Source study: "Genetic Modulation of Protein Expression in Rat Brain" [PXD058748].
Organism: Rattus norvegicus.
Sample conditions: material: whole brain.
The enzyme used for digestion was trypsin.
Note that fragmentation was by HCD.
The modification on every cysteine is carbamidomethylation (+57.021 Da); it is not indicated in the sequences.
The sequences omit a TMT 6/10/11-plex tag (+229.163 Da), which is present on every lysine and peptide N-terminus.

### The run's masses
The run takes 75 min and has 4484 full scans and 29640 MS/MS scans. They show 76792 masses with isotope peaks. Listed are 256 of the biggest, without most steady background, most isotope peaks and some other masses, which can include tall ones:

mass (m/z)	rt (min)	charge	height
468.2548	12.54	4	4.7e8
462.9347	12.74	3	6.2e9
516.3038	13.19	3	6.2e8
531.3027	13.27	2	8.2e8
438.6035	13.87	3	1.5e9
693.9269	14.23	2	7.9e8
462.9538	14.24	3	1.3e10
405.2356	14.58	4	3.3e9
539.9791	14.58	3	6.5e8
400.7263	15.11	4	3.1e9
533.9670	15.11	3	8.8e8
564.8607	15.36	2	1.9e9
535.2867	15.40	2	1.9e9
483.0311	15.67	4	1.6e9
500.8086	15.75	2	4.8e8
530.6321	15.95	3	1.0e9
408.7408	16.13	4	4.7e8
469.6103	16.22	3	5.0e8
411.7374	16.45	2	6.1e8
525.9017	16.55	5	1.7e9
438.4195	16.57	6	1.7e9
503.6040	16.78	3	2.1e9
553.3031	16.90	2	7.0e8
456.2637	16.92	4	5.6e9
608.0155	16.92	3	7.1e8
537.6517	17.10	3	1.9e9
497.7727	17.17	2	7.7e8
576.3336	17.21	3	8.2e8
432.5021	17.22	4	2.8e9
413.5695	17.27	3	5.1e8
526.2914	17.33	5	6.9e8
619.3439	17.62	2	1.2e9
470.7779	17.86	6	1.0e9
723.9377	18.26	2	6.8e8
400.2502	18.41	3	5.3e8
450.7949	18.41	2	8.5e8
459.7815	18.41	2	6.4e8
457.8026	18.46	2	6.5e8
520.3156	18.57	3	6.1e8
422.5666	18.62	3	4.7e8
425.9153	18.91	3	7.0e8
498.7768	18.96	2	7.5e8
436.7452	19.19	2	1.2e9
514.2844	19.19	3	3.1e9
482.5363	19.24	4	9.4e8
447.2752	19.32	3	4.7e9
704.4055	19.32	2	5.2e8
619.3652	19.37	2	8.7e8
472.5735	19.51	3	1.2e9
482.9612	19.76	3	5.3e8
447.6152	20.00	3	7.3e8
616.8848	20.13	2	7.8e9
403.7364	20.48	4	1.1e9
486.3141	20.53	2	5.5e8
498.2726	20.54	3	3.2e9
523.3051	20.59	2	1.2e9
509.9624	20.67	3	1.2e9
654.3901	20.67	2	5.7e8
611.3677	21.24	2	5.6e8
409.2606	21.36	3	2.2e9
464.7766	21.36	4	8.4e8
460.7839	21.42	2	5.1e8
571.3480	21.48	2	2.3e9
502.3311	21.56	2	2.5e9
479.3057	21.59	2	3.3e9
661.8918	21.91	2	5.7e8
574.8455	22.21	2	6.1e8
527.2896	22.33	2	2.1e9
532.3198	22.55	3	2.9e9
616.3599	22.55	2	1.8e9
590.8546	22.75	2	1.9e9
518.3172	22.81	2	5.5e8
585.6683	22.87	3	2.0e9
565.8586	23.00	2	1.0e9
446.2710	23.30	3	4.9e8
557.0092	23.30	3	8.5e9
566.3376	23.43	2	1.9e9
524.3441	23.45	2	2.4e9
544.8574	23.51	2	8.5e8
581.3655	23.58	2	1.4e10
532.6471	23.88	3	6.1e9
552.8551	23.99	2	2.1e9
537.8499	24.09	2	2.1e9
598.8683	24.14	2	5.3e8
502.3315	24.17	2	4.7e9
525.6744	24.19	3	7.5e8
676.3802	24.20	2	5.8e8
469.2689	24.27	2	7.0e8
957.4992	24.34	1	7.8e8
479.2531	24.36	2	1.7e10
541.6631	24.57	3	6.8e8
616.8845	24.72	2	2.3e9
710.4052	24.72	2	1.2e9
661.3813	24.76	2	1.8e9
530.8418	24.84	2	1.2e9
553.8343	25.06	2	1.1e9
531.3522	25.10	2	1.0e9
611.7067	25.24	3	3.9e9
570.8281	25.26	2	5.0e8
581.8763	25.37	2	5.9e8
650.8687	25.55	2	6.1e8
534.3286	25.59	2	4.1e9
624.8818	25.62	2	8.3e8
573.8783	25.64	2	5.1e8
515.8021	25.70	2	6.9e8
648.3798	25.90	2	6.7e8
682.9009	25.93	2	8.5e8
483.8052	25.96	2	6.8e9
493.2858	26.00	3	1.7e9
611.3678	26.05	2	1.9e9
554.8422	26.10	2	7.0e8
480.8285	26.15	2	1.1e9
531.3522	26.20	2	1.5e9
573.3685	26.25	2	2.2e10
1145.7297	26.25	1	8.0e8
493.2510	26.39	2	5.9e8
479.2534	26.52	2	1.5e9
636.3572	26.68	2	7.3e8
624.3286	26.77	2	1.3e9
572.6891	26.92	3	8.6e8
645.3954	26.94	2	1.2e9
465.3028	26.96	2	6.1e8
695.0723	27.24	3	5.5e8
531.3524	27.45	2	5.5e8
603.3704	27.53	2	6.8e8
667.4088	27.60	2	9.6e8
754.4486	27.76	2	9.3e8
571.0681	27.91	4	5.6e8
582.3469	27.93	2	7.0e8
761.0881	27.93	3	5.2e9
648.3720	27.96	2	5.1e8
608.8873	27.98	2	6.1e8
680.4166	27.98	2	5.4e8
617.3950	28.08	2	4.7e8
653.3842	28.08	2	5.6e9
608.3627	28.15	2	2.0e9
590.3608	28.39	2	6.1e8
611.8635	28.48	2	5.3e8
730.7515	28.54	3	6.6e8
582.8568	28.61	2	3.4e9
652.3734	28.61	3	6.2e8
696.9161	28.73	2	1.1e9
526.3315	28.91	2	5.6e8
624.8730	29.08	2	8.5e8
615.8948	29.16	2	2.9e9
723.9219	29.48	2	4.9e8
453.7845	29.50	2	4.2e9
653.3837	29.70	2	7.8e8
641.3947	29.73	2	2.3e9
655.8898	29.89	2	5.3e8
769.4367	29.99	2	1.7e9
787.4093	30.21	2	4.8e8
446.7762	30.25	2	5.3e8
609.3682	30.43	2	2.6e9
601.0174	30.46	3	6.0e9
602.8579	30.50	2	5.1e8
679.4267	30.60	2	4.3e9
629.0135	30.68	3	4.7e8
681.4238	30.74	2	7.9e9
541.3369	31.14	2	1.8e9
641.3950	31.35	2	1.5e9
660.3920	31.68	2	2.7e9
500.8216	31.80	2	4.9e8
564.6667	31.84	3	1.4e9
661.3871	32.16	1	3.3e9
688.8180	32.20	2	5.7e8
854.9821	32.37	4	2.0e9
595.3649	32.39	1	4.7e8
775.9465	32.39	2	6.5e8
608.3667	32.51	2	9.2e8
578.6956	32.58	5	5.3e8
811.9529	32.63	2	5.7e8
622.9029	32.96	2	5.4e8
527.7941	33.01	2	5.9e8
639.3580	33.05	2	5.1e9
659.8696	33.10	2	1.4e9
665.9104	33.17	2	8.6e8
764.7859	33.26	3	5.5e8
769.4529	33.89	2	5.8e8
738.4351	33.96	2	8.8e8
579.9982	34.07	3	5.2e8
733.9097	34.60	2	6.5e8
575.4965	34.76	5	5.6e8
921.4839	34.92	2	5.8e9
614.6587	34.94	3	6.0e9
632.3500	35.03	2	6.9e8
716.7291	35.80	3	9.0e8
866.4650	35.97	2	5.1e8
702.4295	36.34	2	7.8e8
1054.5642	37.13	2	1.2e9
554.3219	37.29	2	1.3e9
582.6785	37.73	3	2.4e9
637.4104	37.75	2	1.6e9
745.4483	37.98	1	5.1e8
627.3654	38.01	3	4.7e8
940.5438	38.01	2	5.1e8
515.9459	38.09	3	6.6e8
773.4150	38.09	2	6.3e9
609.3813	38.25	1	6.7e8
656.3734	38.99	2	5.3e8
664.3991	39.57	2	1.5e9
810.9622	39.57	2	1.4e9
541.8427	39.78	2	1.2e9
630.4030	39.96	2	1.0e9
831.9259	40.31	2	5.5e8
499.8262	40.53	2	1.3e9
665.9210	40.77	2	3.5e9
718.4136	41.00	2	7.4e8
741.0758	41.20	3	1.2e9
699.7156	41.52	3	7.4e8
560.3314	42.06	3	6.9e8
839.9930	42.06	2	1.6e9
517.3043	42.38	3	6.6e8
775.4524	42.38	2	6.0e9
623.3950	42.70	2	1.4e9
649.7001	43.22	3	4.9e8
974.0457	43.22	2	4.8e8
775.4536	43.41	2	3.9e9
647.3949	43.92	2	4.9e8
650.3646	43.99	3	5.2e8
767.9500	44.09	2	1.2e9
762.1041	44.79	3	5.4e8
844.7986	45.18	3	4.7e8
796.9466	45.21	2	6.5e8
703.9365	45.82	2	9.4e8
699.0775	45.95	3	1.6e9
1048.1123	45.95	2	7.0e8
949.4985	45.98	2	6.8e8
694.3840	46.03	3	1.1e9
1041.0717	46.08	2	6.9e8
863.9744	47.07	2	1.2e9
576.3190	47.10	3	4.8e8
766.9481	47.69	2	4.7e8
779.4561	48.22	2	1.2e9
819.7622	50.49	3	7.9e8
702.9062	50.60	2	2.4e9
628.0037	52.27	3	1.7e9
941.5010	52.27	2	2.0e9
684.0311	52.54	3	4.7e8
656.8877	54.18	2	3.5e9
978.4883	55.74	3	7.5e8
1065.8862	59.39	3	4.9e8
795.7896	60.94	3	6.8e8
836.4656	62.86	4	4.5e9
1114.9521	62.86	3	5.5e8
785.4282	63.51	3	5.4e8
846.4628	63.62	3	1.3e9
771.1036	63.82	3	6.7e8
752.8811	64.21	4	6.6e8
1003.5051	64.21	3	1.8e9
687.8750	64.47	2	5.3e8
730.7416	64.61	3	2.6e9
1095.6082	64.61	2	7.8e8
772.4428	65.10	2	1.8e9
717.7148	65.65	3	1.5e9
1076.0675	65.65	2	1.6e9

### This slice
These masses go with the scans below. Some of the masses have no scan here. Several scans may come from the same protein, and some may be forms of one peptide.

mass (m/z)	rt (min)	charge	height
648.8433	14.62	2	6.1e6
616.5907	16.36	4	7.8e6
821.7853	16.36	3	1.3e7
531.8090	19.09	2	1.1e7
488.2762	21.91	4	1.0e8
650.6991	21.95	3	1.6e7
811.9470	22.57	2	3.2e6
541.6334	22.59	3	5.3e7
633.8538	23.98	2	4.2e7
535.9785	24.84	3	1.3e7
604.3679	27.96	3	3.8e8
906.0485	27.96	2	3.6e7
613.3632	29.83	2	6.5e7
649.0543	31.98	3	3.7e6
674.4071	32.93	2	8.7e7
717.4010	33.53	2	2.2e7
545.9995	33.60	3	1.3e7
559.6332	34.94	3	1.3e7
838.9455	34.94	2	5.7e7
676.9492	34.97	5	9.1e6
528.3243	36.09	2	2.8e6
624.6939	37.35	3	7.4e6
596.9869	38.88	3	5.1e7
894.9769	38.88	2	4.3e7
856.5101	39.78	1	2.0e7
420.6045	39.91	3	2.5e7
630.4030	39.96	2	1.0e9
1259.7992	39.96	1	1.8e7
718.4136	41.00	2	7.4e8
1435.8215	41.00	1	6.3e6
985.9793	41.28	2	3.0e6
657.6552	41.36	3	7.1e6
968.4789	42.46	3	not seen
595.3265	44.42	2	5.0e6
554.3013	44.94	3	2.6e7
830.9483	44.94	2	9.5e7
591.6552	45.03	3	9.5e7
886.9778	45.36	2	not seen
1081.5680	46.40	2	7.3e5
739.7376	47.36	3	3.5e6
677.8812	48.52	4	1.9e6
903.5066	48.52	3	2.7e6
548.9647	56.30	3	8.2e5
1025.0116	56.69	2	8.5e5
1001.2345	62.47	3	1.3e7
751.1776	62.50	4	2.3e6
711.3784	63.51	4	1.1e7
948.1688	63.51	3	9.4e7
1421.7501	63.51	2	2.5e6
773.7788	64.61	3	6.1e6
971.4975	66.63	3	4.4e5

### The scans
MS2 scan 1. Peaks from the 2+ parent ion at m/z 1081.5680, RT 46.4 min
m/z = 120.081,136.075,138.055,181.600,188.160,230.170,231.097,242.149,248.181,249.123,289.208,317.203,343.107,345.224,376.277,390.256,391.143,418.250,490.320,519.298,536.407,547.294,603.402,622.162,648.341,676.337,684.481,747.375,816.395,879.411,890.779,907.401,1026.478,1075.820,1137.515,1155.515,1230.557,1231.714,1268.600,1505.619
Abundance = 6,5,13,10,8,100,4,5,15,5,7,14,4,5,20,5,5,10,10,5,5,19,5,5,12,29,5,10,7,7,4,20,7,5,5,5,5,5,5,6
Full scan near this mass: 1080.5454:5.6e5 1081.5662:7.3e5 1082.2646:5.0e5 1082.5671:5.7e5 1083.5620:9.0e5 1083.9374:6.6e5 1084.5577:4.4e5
Assignment: STEEACFTLQYLNK (99%)
Explained peaks: 376.277 y1, 490.320 y2, 603.402 y3, 317.203 b1, 418.250 b2, 547.294 b3, 676.337 b4, 747.375 b5, 907.401 b6, 1155.515 b8, 1268.600 b9, 1137.515 b8-H2O, 289.208 a1, 390.256 a2, 519.298 a3, 648.341 a4, 879.411 a6, 231.097 internal TE, 242.149 internal LQ, 249.123 internal FT, 120.081 imm. F, 136.075 imm. Y, 230.170 intact tag

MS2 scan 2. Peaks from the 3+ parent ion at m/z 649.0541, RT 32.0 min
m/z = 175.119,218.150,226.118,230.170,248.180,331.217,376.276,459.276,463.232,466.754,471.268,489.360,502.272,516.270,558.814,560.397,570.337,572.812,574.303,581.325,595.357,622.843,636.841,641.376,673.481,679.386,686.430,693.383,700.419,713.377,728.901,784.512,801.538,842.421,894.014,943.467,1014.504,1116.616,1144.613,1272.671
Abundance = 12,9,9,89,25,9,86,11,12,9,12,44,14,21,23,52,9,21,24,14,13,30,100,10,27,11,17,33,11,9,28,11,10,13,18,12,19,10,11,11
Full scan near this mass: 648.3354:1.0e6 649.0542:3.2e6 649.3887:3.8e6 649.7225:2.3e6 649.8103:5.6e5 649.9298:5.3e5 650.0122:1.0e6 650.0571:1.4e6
Assignment: TQDRETALQLAIK (99%)
Explained peaks: 376.276 y1, 489.360 y2, 560.397 y3, 673.481 y4, 801.538 y5, 686.430 y10^2, 331.217 b1, 459.276 b2, 574.303 b3, 516.270 b7^2, 1144.613 b8, 572.812 b8^2, 1272.671 b9, 636.841 b9^2, 693.383 b10^2, 728.901 b11^2, 784.512 y5-NH3, 713.377 b4-NH3, 842.421 b5-NH3, 943.467 b6-NH3, 1014.504 b7-NH3, 1116.616 a8, 230.170 intact tag

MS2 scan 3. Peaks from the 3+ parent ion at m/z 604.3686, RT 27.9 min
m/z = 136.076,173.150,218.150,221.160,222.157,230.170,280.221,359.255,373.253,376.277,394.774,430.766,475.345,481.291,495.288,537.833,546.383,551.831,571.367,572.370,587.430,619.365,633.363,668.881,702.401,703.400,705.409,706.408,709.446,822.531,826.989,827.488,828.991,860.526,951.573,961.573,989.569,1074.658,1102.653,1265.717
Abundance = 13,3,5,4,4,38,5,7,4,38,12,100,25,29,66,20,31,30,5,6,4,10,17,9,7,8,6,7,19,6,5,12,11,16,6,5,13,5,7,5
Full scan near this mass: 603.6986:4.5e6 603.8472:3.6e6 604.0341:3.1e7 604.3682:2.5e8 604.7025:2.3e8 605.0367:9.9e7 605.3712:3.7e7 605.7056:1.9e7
Assignment: KGTDELYAVK (99%)
Explained peaks: 376.277 y1, 475.345 y2, 546.383 y3, 709.446 y4, 822.531 y5, 951.573 y6, 587.430 b1, 373.253 b3^2, 860.526 b4, 430.766 b4^2, 989.569 b5, 495.288 b5^2, 1102.653 b6, 551.831 b6^2, 1265.717 b7, 633.363 b7^2, 668.881 b8^2, 961.573 a5, 1074.658 a6, 136.076 imm. Y, 230.170 intact tag

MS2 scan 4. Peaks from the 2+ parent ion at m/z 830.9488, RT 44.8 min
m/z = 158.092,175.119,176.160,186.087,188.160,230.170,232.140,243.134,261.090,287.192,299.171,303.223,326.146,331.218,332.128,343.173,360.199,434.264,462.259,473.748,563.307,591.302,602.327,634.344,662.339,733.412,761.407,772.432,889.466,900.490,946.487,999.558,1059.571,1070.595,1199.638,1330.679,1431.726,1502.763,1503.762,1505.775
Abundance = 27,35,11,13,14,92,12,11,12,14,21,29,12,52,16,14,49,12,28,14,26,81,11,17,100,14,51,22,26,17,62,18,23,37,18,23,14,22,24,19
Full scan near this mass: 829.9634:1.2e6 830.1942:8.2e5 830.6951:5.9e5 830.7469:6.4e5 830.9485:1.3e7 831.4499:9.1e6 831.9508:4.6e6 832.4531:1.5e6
Assignment: TMEAVQGLLEQGR (99%)
Explained peaks: 175.119 y1, 232.140 y2, 360.199 y3, 602.327 y5, 772.432 y7, 900.490 y8, 999.558 y9, 1070.595 y10, 1199.638 y11, 1330.679 y12, 331.218 b1, 462.259 b2, 591.302 b3, 662.339 b4, 761.407 b5, 889.466 b6, 946.487 b7, 1059.571 b8, 158.092 y1-NH3, 343.173 y3-NH3, 303.223 a1, 434.264 a2, 563.307 a3, 634.344 a4, 733.412 a5, 186.087 internal QG, 243.134 internal LE, 261.090 internal ME, 299.171 internal AVQ, 332.128 internal MEA, 230.170 intact tag

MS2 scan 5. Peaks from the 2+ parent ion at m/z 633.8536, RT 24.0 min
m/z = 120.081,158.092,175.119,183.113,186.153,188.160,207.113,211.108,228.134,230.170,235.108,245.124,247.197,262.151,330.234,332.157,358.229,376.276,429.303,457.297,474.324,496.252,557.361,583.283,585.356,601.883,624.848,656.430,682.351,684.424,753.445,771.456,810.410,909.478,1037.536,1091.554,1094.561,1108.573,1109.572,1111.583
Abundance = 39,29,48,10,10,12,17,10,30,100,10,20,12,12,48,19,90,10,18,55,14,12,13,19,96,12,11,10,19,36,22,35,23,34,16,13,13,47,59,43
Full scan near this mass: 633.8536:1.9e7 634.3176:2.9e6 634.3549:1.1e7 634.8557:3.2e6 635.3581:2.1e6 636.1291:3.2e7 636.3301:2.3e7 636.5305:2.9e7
Assignment: QVQVSFSSR (99%)
Explained peaks: 175.119 y1, 262.151 y2, 496.252 y4, 583.283 y5, 682.351 y6, 810.410 y7, 909.478 y8, 358.229 b1, 457.297 b2, 585.356 b3, 684.424 b4, 771.456 b5, 158.092 y1-NH3, 245.124 y2-NH3, 332.157 y3-NH3, 753.445 b5-H2O, 330.234 a1, 429.303 a2, 557.361 a3, 656.430 a4, 624.848 precursor-H2O^2, 207.113 internal SF-CO, 228.134 internal VQ, 235.108 internal SF, 120.081 imm. F, 230.170 intact tag

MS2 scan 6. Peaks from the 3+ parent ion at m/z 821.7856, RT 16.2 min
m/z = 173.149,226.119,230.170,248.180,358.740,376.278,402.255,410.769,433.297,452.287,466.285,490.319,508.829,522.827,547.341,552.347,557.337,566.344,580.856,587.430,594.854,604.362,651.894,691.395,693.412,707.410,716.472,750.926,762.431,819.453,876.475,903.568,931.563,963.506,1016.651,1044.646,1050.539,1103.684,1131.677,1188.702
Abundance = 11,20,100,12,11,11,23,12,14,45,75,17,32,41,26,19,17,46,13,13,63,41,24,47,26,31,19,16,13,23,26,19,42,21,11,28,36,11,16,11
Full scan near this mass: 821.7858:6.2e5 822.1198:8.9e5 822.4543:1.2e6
Assignment: KESQLSGPQSSGGASGGGGK (99%)
Explained peaks: 376.278 y1, 433.297 y2, 490.319 y3, 547.341 y4, 604.362 y5, 691.395 y6, 762.431 y7, 819.453 y8, 876.475 y9, 963.506 y10, 1050.539 y11, 587.430 b1, 716.472 b2, 358.740 b2^2, 402.255 b3^2, 931.563 b4, 466.285 b4^2, 1044.646 b5, 522.827 b5^2, 1131.677 b6, 566.344 b6^2, 1188.702 b7, 594.854 b7^2, 707.410 b9^2, 750.926 b10^2, 557.337 b6-H2O^2, 903.568 a4, 1016.651 a5, 1103.684 a6, 226.119 internal PQ, 230.170 intact tag

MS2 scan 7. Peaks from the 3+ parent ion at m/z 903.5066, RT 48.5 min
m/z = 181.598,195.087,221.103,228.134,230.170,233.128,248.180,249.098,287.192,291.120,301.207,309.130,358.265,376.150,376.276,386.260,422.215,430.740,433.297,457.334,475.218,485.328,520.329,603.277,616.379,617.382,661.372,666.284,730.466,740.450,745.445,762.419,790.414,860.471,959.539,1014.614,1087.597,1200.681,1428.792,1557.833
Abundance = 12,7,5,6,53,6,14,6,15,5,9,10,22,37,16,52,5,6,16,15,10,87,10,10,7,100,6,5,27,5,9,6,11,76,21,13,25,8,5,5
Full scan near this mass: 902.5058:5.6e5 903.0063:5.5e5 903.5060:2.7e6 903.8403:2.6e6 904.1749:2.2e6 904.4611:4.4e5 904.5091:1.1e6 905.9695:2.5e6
Assignment: GVVPYDVQIIDEHGNILPSGK (99%)
Explained peaks: 376.276 y1, 433.297 y2, 520.329 y3, 617.382 y4, 730.466 y5, 1014.614 y8, 287.192 b1, 386.260 b2, 485.328 b3, 745.445 b5, 860.471 b6, 959.539 b7, 1087.597 b8, 1200.681 b9, 1428.792 b11, 1557.833 b12, 358.265 a2, 457.334 a3, 195.087 internal HG, 228.134 internal VQ, 309.130 internal HGN, 376.150 internal PYD, 422.215 internal HGNI, 475.218 internal VPYD, 603.277 internal PYDVQ, 230.170 intact tag

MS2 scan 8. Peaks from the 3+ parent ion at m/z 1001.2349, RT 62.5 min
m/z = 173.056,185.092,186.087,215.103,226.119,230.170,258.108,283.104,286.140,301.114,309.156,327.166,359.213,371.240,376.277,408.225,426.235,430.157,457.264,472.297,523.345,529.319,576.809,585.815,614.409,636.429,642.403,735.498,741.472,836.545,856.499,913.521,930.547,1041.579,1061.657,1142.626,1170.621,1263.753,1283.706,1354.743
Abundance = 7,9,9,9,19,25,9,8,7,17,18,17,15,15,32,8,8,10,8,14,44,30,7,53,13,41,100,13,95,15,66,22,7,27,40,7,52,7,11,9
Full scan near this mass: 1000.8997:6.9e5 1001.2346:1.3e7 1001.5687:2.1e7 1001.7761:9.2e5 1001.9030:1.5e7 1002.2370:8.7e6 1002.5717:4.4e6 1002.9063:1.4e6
Assignment: ELGLVDGQELAVADVTTPQTVLFK (99%)
Explained peaks: 376.277 y1, 523.345 y2, 636.429 y3, 735.498 y4, 836.545 y5, 1061.657 y7, 1263.753 y9, 359.213 b1, 472.297 b2, 529.319 b3, 642.403 b4, 741.472 b5, 856.499 b6, 913.521 b7, 1041.579 b8, 1170.621 b9, 1283.706 b10, 1354.743 b11, 614.409 a4, 1142.626 a9, 173.056 internal DG, 186.087 internal GQ, 215.103 internal VD, 226.119 internal PQ, 258.108 internal QE, 286.140 internal VAD, 301.114 internal DGQ, 309.156 internal TPQ-H2O, 327.166 internal TPQ, 426.235 internal PQTV, 430.157 internal DGQE, 230.170 intact tag

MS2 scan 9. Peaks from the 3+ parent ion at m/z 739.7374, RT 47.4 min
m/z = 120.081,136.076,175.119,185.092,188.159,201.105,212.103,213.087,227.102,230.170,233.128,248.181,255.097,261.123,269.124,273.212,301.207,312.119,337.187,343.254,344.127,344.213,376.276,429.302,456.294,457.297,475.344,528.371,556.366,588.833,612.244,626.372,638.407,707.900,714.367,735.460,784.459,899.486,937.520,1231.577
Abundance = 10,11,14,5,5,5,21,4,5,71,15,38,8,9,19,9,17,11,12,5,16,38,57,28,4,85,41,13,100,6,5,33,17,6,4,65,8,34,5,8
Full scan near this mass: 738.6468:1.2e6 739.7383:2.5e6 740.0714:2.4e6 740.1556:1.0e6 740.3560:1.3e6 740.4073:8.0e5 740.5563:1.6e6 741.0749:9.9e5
Assignment: NLVPMDPNGLSDPYVK (99%)
Explained peaks: 376.276 y1, 475.344 y2, 638.407 y3, 735.460 y4, 937.520 y6, 344.213 b1, 457.297 b2, 556.366 b3, 784.459 b5, 899.486 b6, 429.302 a2, 528.371 a3, 185.092 internal DP-CO, 212.103 internal PN, 213.087 internal DP, 233.128 internal PY-CO, 261.123 internal PY, 269.124 internal PNG, 344.127 internal PMD, 612.244 internal PMDPNG, 136.076 imm. Y, 230.170 intact tag

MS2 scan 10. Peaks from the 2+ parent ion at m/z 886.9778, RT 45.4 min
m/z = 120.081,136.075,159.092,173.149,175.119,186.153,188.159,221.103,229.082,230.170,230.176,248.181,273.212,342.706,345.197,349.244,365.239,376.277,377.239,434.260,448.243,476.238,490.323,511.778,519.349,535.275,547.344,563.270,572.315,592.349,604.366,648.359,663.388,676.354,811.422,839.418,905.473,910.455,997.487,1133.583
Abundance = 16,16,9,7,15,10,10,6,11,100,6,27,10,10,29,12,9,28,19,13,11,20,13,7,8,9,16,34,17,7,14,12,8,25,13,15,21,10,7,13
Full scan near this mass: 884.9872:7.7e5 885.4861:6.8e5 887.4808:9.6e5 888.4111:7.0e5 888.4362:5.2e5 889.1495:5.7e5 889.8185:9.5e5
Assignment: DMSLYASLASEK (99%)
Explained peaks: 376.277 y1, 592.349 y3, 663.388 y4, 345.197 b1, 476.238 b2, 563.270 b3, 676.354 b4, 839.418 b5, 910.455 b6, 997.487 b7, 448.243 a2, 535.275 a3, 648.359 a4, 811.422 a5, 136.075 imm. Y, 230.170 intact tag

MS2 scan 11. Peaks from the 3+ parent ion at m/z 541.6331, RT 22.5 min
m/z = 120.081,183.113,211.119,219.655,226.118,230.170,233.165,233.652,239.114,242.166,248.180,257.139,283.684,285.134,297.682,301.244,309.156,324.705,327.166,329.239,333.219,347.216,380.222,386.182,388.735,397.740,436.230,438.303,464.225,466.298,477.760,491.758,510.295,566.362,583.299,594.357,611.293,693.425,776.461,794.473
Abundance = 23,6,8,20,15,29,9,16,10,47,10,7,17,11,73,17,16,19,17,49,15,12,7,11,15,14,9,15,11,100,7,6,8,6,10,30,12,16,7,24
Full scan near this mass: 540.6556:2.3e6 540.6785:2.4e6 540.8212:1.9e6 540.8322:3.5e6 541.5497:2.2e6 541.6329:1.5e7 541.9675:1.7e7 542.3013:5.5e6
Assignment: VHQVTPQTHFIS (99%)
Explained peaks: 329.239 b1, 466.298 b2, 233.652 b2^2, 594.357 b3, 297.682 b3^2, 693.425 b4, 347.216 b4^2, 794.473 b5, 397.740 b5^2, 510.295 b7^2, 776.461 b5-H2O, 388.735 b5-H2O^2, 301.244 a1, 438.303 a2, 566.362 a3, 211.119 internal TH-CO, 226.118 internal PQ, 239.114 internal TH, 257.139 internal HF-CO, 285.134 internal HF, 309.156 internal TPQ-H2O, 327.166 internal TPQ, 386.182 internal THF, 464.225 internal PQTH, 611.293 internal PQTHF, 120.081 imm. F, 230.170 intact tag

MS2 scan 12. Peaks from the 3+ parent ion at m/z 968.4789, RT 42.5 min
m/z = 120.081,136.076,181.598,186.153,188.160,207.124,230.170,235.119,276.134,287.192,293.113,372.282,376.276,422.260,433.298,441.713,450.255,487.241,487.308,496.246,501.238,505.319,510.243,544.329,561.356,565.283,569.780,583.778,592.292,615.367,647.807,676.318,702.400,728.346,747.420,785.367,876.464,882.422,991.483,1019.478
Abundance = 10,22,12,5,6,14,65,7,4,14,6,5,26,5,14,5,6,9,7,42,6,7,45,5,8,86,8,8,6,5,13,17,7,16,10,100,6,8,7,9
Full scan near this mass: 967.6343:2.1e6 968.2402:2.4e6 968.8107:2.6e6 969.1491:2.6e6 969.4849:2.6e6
Assignment: GYDYGPHFQGVYEATLEGEQGK (99%)
Explained peaks: 376.276 y1, 433.298 y2, 561.356 y3, 747.420 y5, 876.464 y6, 287.192 b1, 450.255 b2, 565.283 b3, 728.346 b4, 785.367 b5, 882.422 b6, 1019.478 b7, 510.243 b7^2, 583.778 b8^2, 647.807 b9^2, 676.318 b10^2, 544.329 y3-NH3, 501.238 b7-H2O^2, 422.260 a2, 991.483 a7, 207.124 internal PH-CO, 235.119 internal PH, 276.134 internal FQ, 293.113 internal YE, 120.081 imm. F, 136.076 imm. Y, 230.170 intact tag

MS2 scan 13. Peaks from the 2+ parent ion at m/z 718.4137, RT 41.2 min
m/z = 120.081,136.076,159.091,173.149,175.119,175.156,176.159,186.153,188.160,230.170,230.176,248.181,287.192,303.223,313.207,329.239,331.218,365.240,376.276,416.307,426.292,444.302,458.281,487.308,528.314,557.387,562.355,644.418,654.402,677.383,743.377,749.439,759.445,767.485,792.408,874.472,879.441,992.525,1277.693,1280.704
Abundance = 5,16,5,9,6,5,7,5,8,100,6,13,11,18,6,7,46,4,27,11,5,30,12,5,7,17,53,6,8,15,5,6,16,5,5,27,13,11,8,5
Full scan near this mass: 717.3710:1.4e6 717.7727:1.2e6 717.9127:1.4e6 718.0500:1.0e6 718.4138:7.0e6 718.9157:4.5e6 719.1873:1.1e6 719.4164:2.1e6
Assignment: TILSDDWK (99%)
Explained peaks: 376.276 y1, 562.355 y2, 677.383 y3, 792.408 y4, 879.441 y5, 992.525 y6, 331.218 b1, 444.302 b2, 557.387 b3, 644.418 b4, 759.445 b5, 874.472 b6, 426.292 b2-H2O, 303.223 a1, 416.307 a2, 159.091 imm. W, 230.170 intact tag

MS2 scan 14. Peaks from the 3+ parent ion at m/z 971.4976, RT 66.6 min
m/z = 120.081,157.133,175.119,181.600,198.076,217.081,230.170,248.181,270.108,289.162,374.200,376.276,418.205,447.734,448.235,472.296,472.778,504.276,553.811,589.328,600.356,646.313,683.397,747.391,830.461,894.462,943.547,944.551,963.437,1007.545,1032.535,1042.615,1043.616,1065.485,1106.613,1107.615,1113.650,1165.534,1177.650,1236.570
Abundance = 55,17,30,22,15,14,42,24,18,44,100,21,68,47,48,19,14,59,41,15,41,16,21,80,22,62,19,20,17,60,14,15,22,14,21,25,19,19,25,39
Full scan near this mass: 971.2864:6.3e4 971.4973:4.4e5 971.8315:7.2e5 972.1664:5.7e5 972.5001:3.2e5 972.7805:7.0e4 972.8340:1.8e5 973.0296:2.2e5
Assignment: LEQM(ox)FLVALADTVATTSTELDENR (99%)
Explained peaks: 175.119 y1, 289.162 y2, 418.205 y3, 646.313 y5, 963.437 y8, 1165.534 y10, 1236.570 y11, 472.296 b2, 600.356 b3, 747.391 b4, 894.462 b5, 1007.545 b6, 1106.613 b7, 1177.650 b8, 683.397 b4-CH4SO, 830.461 b5-CH4SO, 943.547 b6-CH4SO, 1042.615 b7-CH4SO, 1113.650 b8-CH4SO, 217.081 internal DT, 120.081 imm. F, 230.170 intact tag, 944.551 b6-CH4SO M+1, 1107.615 b7 M+1

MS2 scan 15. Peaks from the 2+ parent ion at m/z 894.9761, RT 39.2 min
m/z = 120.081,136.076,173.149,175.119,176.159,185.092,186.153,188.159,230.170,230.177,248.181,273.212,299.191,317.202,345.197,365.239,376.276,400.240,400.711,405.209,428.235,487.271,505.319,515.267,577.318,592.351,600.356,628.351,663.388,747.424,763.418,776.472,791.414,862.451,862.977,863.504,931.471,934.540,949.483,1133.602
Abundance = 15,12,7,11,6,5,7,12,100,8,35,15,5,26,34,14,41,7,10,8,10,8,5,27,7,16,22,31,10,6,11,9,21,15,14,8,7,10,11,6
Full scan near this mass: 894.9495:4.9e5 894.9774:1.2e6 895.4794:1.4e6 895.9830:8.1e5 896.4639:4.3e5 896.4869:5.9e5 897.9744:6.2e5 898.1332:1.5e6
Relative to scan 10, this peptide measures about 16.00 Da heavier. Recurring here: scan 10's b1, y1, y3 and y4.
Assignment: DM(ox)SLYASLASEK (99%)
Explained peaks: 376.276 y1, 505.319 y2, 592.351 y3, 663.388 y4, 776.472 y5, 863.504 y6, 934.540 y7, 345.197 b1, 428.235 b2-CH4SO, 515.267 b3-CH4SO, 628.351 b4-CH4SO, 791.414 b5-CH4SO, 862.451 b6-CH4SO, 949.483 b7-CH4SO, 1133.602 b9-CH4SO, 317.202 a1, 862.977 precursor-CH4SO^2, 136.076 imm. Y, 230.170 intact tag

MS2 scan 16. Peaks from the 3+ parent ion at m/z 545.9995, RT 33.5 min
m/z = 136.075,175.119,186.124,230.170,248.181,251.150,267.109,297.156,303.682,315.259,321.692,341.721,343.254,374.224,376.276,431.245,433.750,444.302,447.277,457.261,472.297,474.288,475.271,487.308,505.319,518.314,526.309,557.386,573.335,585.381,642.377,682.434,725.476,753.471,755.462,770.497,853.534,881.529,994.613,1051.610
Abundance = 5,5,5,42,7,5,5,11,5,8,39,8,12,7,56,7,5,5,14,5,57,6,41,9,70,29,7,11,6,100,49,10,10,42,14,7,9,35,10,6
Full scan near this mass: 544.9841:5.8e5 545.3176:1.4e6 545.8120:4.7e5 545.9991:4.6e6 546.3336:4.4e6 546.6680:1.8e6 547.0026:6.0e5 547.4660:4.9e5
Assignment: IELPAQLHEK (99%)
Explained peaks: 376.276 y1, 505.319 y2, 642.377 y3, 321.692 y3^2, 755.462 y4, 1051.610 y7, 526.309 y7^2, 343.254 b1, 472.297 b2, 585.381 b3, 682.434 b4, 753.471 b5, 881.529 b6, 994.613 b7, 487.308 y2-H2O, 433.750 y5-NH3^2, 315.259 a1, 444.302 a2, 557.386 a3, 725.476 a5, 853.534 a6, 251.150 internal LH, 267.109 internal HE, 297.156 internal PAQ, 230.170 intact tag

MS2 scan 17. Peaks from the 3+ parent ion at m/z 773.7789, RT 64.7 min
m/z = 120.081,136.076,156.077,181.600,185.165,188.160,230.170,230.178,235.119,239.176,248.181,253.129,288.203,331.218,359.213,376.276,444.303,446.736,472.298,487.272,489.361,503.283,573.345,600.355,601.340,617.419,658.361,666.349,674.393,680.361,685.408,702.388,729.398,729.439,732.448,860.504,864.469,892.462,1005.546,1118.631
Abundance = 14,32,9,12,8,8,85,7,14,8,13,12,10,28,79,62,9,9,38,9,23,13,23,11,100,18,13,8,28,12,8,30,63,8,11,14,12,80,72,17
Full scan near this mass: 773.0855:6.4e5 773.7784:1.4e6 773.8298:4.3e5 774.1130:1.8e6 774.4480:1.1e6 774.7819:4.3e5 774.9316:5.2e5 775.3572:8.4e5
Assignment: EQLEYIIVELQDQLK (99%)
Explained peaks: 376.276 y1, 489.361 y2, 617.419 y3, 732.448 y4, 860.504 y5, 359.213 b1, 487.272 b2, 600.355 b3, 729.398 b4, 892.462 b5, 1005.546 b6, 1118.631 b7, 331.218 a1, 864.469 a5, 136.076 imm. Y, 230.170 intact tag

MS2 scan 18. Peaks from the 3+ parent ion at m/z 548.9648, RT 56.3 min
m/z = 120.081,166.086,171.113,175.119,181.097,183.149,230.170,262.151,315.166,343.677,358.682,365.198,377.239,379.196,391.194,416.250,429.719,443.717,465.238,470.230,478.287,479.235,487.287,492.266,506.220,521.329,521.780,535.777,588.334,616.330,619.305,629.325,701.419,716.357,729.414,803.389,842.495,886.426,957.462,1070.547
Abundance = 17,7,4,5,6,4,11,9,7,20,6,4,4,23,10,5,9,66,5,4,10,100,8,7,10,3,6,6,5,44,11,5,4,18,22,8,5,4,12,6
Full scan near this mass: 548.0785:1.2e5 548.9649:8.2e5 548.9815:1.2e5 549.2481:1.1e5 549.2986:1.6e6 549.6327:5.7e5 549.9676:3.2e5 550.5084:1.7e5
Assignment: WAELLSPLDESR (99%)
Explained peaks: 175.119 y1, 262.151 y2, 391.194 y3, 506.220 y4, 619.305 y5, 716.357 y6, 358.682 y6^2, 803.389 y7, 416.250 b1, 487.287 b2, 616.330 b3, 729.414 b4, 842.495 b5, 588.334 a3, 701.419 a4, 230.170 intact tag

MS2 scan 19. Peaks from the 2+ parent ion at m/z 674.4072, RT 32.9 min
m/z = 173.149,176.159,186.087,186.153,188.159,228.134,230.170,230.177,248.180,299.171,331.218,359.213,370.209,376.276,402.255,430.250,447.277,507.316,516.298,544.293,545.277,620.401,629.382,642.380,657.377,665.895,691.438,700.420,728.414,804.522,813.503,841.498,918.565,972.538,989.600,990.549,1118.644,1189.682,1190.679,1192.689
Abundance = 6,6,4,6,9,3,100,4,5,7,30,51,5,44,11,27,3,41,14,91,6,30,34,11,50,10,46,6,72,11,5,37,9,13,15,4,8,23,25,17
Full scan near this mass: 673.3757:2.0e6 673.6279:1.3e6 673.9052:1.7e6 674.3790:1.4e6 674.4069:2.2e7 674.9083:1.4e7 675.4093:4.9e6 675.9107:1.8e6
Assignment: EANIALMK (99%)
Explained peaks: 376.276 y1, 507.316 y2, 620.401 y3, 691.438 y4, 804.522 y5, 918.565 y6, 989.600 y7, 359.213 b1, 430.250 b2, 544.293 b3, 657.377 b4, 728.414 b5, 841.498 b6, 972.538 b7, 331.218 a1, 402.255 a2, 516.298 a3, 629.382 a4, 700.420 a5, 813.503 a6, 665.895 precursor-NH3^2, 186.087 internal AN, 228.134 internal NI, 299.171 internal ANI, 370.209 internal ANIA, 230.170 intact tag

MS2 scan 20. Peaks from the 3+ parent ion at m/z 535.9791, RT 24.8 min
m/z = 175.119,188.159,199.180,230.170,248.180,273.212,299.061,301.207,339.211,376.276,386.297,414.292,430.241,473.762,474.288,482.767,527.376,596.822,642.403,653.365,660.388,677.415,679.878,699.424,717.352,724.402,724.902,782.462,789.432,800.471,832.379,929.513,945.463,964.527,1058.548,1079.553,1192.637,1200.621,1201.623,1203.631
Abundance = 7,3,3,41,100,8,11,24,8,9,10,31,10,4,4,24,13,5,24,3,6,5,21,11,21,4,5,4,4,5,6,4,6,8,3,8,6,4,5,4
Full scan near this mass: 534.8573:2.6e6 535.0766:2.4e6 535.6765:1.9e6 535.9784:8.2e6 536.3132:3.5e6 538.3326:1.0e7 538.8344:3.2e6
Assignment: ALLDGVDM(ox)GLK (95%)
Explained peaks: 376.276 y1, 964.527 y7, 482.767 y7^2, 1079.553 y8, 1192.637 y9, 596.822 y9^2, 653.365 y10^2, 301.207 b1, 414.292 b2, 527.376 b3, 642.403 b4, 699.424 b5, 473.762 y7-H2O^2, 273.212 a1, 386.297 a2, 230.170 intact tag

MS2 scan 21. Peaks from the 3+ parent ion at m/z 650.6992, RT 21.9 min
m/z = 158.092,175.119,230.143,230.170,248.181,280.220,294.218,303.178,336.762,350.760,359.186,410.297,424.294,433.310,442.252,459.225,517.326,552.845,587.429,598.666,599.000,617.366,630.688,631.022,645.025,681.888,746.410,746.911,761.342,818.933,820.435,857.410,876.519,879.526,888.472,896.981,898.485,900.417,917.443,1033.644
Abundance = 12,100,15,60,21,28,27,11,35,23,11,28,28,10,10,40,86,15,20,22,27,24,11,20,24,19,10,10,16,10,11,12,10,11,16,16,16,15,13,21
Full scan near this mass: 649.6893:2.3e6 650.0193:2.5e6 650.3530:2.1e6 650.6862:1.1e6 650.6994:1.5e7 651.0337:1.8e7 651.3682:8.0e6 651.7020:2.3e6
Assignment: KLFADAEEEQRR (99%)
Explained peaks: 175.119 y1, 230.143 y3^2, 359.186 y5^2, 917.443 y7, 459.225 y7^2, 587.429 b1, 294.218 b1^2, 350.760 b2^2, 424.294 b3^2, 1033.644 b5, 517.326 b5^2, 552.845 b6^2, 617.366 b7^2, 681.888 b8^2, 746.410 b9^2, 158.092 y1-NH3, 442.252 y3-NH3, 900.417 y7-NH3, 645.025 precursor-NH3^3, 230.170 intact tag, 746.911 b9^2 M+1

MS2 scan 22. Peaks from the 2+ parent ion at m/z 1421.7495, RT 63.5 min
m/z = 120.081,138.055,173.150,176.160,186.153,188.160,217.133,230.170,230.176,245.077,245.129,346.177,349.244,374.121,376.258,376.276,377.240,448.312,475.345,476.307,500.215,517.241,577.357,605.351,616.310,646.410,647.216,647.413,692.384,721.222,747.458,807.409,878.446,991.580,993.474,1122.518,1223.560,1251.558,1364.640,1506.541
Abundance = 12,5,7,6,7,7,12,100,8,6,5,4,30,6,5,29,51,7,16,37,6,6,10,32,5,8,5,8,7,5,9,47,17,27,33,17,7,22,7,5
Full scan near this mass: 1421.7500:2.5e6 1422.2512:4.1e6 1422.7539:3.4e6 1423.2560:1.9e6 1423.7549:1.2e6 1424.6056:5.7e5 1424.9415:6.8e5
Assignment: FVESDADEELLFNIPFTGNVK (99%)
Explained peaks: 376.276 y1, 475.345 y2, 646.410 y4, 747.458 y5, 991.580 y7, 377.240 b1, 476.307 b2, 605.351 b3, 692.384 b4, 807.409 b5, 878.446 b6, 993.474 b7, 1122.518 b8, 1251.558 b9, 1364.640 b10, 349.244 a1, 448.312 a2, 577.357 a3, 1223.560 a9, 217.133 internal PF-CO, 245.077 internal DE, 245.129 internal PF, 346.177 internal PFT, 374.121 internal DEE, 517.241 internal PFTGN, 616.310 internal PFTGNV, 120.081 imm. F, 230.170 intact tag

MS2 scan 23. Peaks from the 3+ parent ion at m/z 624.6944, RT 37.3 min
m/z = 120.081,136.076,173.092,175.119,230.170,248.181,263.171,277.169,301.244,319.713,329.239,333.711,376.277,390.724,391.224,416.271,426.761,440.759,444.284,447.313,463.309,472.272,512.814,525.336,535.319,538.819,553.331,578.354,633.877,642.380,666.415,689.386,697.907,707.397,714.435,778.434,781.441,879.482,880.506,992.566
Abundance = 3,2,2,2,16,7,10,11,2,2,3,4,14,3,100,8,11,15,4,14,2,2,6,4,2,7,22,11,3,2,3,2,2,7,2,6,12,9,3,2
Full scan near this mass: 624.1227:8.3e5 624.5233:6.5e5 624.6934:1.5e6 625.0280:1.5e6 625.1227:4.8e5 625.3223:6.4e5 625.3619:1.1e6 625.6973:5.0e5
Assignment: VSHIDVITAEMAK (99%)
Explained peaks: 376.277 y1, 447.313 y2, 578.354 y3, 707.397 y4, 778.434 y5, 879.482 y6, 992.566 y7, 329.239 b1, 416.271 b2, 553.331 b3, 277.169 b3^2, 666.415 b4, 333.711 b4^2, 781.441 b5, 391.224 b5^2, 880.506 b6, 440.759 b6^2, 689.386 y4-H2O, 535.319 b3-H2O, 538.819 b8-H2O^2, 301.244 a1, 525.336 a3, 173.092 internal TA, 230.170 intact tag

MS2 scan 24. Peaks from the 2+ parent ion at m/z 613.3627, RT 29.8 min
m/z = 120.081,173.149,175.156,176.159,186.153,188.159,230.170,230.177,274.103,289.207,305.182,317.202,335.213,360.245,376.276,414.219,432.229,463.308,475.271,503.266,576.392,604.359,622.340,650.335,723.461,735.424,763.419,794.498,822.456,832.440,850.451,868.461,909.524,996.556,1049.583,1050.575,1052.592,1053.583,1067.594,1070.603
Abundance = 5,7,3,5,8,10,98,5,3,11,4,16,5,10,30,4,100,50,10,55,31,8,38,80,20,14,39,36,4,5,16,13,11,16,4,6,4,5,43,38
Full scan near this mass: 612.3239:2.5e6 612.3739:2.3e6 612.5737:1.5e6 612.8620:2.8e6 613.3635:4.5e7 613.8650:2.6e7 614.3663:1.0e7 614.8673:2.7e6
Assignment: SDAFLSK (99%)
Explained peaks: 376.276 y1, 463.308 y2, 576.392 y3, 723.461 y4, 794.498 y5, 909.524 y6, 317.202 b1, 432.229 b2, 503.266 b3, 650.335 b4, 763.419 b5, 850.451 b6, 414.219 b2-H2O, 832.440 b6-H2O, 289.207 a1, 475.271 a3, 622.340 a4, 735.424 a5, 822.456 a6, 604.359 precursor-H2O^2, 120.081 imm. F, 230.170 intact tag

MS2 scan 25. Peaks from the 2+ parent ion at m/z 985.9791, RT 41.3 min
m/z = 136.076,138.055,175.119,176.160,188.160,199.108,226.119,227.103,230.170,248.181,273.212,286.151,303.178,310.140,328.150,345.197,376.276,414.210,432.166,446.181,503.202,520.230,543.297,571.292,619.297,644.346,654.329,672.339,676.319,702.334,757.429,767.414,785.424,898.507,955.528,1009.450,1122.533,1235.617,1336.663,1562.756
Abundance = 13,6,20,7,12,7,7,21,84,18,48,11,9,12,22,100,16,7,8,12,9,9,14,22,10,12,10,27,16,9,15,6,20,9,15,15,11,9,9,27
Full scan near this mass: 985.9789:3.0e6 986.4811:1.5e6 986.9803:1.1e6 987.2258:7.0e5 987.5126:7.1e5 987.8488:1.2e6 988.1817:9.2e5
Assignment: DPETLLGYSM(ox)VGCQR (99%)
Explained peaks: 175.119 y1, 303.178 y2, 520.230 y4, 619.297 y5, 345.197 b1, 571.292 b3, 672.339 b4, 785.424 b5, 898.507 b6, 955.528 b7, 286.151 y2-NH3, 446.181 y3-NH3, 503.202 y4-NH3, 702.334 y6-CH4SO, 1009.450 y9-CH4SO, 1122.533 y10-CH4SO, 1235.617 y11-CH4SO, 1336.663 y12-CH4SO, 1562.756 y14-CH4SO, 654.329 b4-H2O, 767.414 b5-H2O, 543.297 a3, 644.346 a4, 757.429 a5, 199.108 internal PE-CO, 227.103 internal PE, 310.140 internal PET-H2O, 328.150 internal PET, 136.076 imm. Y, 230.170 intact tag

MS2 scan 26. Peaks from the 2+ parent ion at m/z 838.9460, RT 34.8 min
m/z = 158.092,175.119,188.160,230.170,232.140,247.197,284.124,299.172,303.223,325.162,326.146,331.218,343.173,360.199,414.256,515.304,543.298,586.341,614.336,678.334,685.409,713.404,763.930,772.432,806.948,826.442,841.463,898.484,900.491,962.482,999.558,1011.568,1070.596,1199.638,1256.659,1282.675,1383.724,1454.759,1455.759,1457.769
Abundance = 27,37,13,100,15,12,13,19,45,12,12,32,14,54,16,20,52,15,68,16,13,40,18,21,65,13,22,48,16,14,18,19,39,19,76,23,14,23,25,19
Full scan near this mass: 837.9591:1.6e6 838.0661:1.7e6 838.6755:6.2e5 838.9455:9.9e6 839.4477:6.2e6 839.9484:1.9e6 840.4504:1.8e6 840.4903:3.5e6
Relative to scan 4, the neutral mass is about 15.99 Da heavier. The peaks in common include scan 4's y1, y2, y3, y7, y8, y9, y10 and y11. Shifted by that mass: scan 4's b4 to 678.334, b7 to 962.482.
Assignment: TM(ox)EAVQGLLEQGR (99%)
Explained peaks: 175.119 y1, 232.140 y2, 360.199 y3, 772.432 y7, 900.491 y8, 999.558 y9, 1070.596 y10, 1199.638 y11, 331.218 b1, 678.334 b4, 962.482 b7, 158.092 y1-NH3, 343.173 y3-NH3, 1282.675 y12-CH4SO, 414.256 b2-CH4SO, 543.298 b3-CH4SO, 614.336 b4-CH4SO, 713.404 b5-CH4SO, 841.463 b6-CH4SO, 898.484 b7-CH4SO, 1011.568 b8-CH4SO, 303.223 a1, 806.948 precursor-CH4SO^2, 299.172 internal AVQ, 230.170 intact tag

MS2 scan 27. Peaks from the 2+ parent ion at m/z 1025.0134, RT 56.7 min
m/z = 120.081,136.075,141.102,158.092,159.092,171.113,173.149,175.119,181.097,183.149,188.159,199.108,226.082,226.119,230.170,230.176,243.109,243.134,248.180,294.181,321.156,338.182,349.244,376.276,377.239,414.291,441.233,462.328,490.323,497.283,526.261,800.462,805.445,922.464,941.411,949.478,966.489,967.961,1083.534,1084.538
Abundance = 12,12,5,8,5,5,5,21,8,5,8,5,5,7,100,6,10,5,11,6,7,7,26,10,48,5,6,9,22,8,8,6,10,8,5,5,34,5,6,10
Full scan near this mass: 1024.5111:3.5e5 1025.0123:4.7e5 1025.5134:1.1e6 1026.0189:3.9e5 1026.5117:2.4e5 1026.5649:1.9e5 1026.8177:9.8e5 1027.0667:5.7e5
Assignment: FIWEYDPTLESTYR (99%)
Explained peaks: 175.119 y1, 338.182 y2, 526.261 y4, 966.489 y8, 377.239 b1, 490.323 b2, 805.445 b4, 1083.534 b6, 158.092 y1-NH3, 321.156 y2-NH3, 349.244 a1, 462.328 a2, 171.113 internal PT-CO, 181.097 internal PT-H2O, 199.108 internal PT, 243.134 internal LE, 441.233 internal PTLE, 120.081 imm. F, 136.075 imm. Y, 159.092 imm. W, 230.170 intact tag

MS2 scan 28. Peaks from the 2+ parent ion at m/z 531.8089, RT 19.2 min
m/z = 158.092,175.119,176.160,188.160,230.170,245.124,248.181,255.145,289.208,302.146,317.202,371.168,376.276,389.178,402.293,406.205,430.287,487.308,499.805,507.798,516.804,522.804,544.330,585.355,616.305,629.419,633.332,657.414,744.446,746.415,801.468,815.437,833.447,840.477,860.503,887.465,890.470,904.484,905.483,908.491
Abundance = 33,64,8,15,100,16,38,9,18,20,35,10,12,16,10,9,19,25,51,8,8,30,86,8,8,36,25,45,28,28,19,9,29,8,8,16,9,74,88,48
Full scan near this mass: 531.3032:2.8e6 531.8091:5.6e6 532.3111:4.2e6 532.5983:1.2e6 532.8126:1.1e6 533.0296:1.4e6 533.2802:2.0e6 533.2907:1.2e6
Assignment: SLGGLSGSR (99%)
Explained peaks: 175.119 y1, 406.205 y4, 633.332 y7, 746.415 y8, 317.202 b1, 430.287 b2, 487.308 b3, 544.330 b4, 657.414 b5, 744.446 b6, 801.468 b7, 158.092 y1-NH3, 245.124 y2-NH3, 302.146 y3-NH3, 389.178 y4-NH3, 616.305 y7-NH3, 289.208 a1, 402.293 a2, 629.419 a5, 522.804 precursor-H2O^2, 230.170 intact tag

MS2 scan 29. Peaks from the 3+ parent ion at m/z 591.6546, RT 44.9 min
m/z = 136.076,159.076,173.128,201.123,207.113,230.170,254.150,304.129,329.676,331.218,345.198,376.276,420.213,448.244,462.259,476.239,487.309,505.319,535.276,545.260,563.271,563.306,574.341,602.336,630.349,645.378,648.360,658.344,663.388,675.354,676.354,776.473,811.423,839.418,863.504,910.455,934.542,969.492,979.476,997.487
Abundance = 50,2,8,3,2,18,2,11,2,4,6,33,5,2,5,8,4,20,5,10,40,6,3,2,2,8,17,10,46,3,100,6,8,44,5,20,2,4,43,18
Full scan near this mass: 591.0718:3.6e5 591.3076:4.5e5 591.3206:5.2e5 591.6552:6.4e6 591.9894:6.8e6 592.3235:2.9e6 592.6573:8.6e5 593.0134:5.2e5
The same neutral mass as scan 10, in a different charge state and at about the same time. The peaks in common include scan 10's b2, b3, b4, b5, b6, b7, y1 and y4.
Assignment: DMSLYASLASEK (99%)
Explained peaks: 376.276 y1, 505.319 y2, 663.388 y4, 776.473 y5, 863.504 y6, 934.542 y7, 345.198 b1, 476.239 b2, 563.271 b3, 676.354 b4, 839.418 b5, 910.455 b6, 997.487 b7, 487.309 y2-H2O, 574.341 y3-H2O, 645.378 y4-H2O, 545.260 b3-H2O, 658.344 b4-H2O, 979.476 b7-H2O, 448.244 a2, 535.276 a3, 648.360 a4, 811.423 a5, 969.492 a7, 159.076 internal AS, 173.128 internal SL-CO, 201.123 internal SL, 136.076 imm. Y, 230.170 intact tag

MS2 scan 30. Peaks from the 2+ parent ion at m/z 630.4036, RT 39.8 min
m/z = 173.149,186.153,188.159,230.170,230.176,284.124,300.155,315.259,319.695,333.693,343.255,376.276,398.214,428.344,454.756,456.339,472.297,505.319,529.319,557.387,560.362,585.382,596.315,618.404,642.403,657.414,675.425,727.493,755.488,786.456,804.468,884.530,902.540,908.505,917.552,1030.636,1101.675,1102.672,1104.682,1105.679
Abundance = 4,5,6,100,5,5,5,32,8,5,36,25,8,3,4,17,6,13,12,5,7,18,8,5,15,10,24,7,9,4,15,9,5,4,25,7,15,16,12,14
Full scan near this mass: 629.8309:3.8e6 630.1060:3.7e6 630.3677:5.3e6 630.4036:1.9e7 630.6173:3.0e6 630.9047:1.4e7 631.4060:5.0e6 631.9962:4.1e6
Assignment: ILEGLEK (95%) / LLEGIEK (5%)
Mass alone cannot separate the I and L versions.
Explained peaks (top candidate): 376.276 y1, 505.319 y2, 618.404 y3, 675.425 y4, 804.468 y5, 917.552 y6, 343.255 b1, 456.339 b2, 585.382 b3, 642.403 b4, 755.488 b5, 884.530 b6, 657.414 y4-H2O, 786.456 y5-H2O, 315.259 a1, 428.344 a2, 557.387 a3, 727.493 a5, 300.155 internal LEG, 230.170 intact tag

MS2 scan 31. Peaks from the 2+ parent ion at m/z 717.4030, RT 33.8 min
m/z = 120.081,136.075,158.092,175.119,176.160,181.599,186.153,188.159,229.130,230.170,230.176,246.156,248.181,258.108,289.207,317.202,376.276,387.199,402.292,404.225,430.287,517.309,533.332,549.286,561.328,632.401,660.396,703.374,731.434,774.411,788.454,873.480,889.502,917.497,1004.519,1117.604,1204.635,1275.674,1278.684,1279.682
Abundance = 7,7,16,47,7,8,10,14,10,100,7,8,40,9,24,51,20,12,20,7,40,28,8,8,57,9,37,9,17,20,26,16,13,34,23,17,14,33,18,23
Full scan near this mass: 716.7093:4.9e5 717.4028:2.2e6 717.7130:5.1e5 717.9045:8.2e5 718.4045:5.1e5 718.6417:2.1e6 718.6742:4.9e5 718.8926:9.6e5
Assignment: SIMVAGELGTAR (99%)
Explained peaks: 175.119 y1, 246.156 y2, 404.225 y4, 517.309 y5, 703.374 y7, 774.411 y8, 873.480 y9, 1004.519 y10, 1117.604 y11, 317.202 b1, 430.287 b2, 561.328 b3, 660.396 b4, 731.434 b5, 788.454 b6, 917.497 b7, 158.092 y1-NH3, 229.130 y2-NH3, 387.199 y4-NH3, 289.207 a1, 402.292 a2, 533.332 a3, 632.401 a4, 889.502 a7, 258.108 internal AGE, 230.170 intact tag

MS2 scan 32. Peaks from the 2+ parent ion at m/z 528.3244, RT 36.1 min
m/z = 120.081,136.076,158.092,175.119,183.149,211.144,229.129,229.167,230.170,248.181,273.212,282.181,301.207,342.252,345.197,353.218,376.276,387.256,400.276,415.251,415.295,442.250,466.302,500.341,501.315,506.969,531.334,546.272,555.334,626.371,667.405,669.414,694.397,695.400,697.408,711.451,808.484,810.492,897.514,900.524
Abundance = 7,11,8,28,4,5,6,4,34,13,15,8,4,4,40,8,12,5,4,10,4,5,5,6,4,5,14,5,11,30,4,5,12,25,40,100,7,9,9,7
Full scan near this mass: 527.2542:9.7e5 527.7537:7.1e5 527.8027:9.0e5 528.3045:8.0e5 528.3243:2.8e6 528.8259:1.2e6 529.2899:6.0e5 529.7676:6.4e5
Assignment: DPLAALAR (99%)
Explained peaks: 175.119 y1, 501.315 y5, 711.451 y7, 345.197 b1, 442.250 b2, 555.334 b3, 626.371 b4, 697.408 b5, 810.492 b6, 158.092 y1-NH3, 229.129 y2-NH3, 669.414 a5, 183.149 internal PL-CO, 211.144 internal PL, 282.181 internal PLA, 353.218 internal PLAA, 466.302 internal PLAAL, 230.170 intact tag

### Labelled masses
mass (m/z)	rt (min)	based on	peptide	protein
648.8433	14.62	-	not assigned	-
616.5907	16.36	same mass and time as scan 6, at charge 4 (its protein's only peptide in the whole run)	KESQLSGPQSSGGASGGGGK	Afg3l2 (rests on one peptide)
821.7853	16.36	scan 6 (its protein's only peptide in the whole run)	KESQLSGPQSSGGASGGGGK	Afg3l2 (rests on one peptide)
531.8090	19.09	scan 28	SLGGLSGSR	Rundc3b
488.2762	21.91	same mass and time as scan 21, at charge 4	KLFADAEEEQRR	Nsf
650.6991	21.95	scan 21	KLFADAEEEQRR	Nsf
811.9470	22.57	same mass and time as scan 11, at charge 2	VHQVTPQTHFIS	Pithd1
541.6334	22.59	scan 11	VHQVTPQTHFIS	Pithd1
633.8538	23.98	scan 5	QVQVSFSSR	Dmxl2
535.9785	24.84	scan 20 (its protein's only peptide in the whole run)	ALLDGVDM(ox)GLK	RCG64311 (A6K674) (rests on one peptide)
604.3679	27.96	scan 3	KGTDELYAVK	Prkcb
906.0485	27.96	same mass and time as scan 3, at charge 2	KGTDELYAVK	Prkcb
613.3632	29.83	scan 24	SDAFLSK	Dmxl2
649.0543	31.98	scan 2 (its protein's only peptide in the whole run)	TQDRETALQLAIK	Ankfy1 (rests on one peptide)
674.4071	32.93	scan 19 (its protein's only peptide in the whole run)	EANIALMK	Gsta6 (rests on one peptide)
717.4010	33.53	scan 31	SIMVAGELGTAR	Hcfc1
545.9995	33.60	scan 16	IELPAQLHEK	Dock9
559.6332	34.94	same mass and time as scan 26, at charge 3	TM(ox)EAVQGLLEQGR	Fasn
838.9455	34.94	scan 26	TM(ox)EAVQGLLEQGR	Fasn
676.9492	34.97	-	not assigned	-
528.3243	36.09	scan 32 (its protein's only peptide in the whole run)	DPLAALAR	Specc1 (rests on one peptide)
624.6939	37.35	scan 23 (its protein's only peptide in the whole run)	VSHIDVITAEMAK	Smc3 (rests on one peptide)
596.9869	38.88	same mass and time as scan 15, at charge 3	DM(ox)SLYASLASEK	Map1b
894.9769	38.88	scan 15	DM(ox)SLYASLASEK	Map1b
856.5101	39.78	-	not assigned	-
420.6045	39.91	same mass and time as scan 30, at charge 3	ILEGLEK	Map1b (or a close relative)
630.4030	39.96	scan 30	ILEGLEK	Map1b (or a close relative)
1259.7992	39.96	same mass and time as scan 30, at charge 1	ILEGLEK	Map1b (or a close relative)
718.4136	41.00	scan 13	TILSDDWK	Cntn1
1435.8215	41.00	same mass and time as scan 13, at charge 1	TILSDDWK	Cntn1
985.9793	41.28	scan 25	DPETLLGYSM(ox)VGCQR	Fasn
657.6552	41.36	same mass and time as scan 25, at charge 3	DPETLLGYSM(ox)VGCQR	Fasn
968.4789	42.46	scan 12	GYDYGPHFQGVYEATLEGEQGK	Fasn
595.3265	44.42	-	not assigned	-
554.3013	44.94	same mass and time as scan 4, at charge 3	TMEAVQGLLEQGR	Fasn
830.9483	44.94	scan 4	TMEAVQGLLEQGR	Fasn
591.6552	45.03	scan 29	DMSLYASLASEK	Map1b
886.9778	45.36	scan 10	DMSLYASLASEK	Map1b
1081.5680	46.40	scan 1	STEEACFTLQYLNK	Map1b
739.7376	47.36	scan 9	NLVPMDPNGLSDPYVK	Prkcb
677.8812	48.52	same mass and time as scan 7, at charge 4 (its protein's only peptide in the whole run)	GVVPYDVQIIDEHGNILPSGK	Acsm4 (rests on one peptide)
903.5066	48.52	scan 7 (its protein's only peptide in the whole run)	GVVPYDVQIIDEHGNILPSGK	Acsm4 (rests on one peptide)
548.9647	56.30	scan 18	WAELLSPLDESR	Prr36
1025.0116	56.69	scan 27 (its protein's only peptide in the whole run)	FIWEYDPTLESTYR	Rerg (rests on one peptide)
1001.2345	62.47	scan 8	ELGLVDGQELAVADVTTPQTVLFK	Uba3
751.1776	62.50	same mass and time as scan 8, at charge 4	ELGLVDGQELAVADVTTPQTVLFK	Uba3
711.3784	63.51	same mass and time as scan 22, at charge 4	FVESDADEELLFNIPFTGNVK	Pithd1
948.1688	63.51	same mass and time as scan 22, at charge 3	FVESDADEELLFNIPFTGNVK	Pithd1
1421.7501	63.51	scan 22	FVESDADEELLFNIPFTGNVK	Pithd1
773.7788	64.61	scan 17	EQLEYIIVELQDQLK	Rundc3b
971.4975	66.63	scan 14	LEQM(ox)FLVALADTVATTSTELDENR	Dmxl2

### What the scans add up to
- Scans 1, 10, 15, 29 and 30: 3 peptides of Microtubule-associated protein 1B (Map1b, P15205). These scans cover residues 377-390, 498-504 and 1751-1762 of its 2461 residues. 1 of the peptides could also come from a close relative.
- Scans 3 and 9: 2 peptides of Protein kinase C beta type (Prkcb, P68403). These scans cover residues 182-197 and 362-371 of its 671 residues.
- Scans 4, 12, 25 and 26: 3 peptides of Fatty acid synthase (Fasn, P12785). These scans cover residues 123-137, 430-442 and 999-1020 of its 2505 residues.
- Scans 5, 14 and 24: 3 peptides of Dmx-like 2 (Dmxl2, F1M3W5). These scans cover residues 537-545, 1153-1159 and 1530-1553 of its 3056 residues.
- Scans 11 and 22: 2 peptides of PITH domain-containing protein 1 (Pithd1, A0A8I6AJ04). These scans cover residues 110-130 and 243-254 of its 254 residues.
- Scans 17 and 28: 2 peptides of RUN domain-containing protein 3B (Rundc3b, Q3B7K9). These scans cover residues 5-13 and 302-316 of its 403 residues.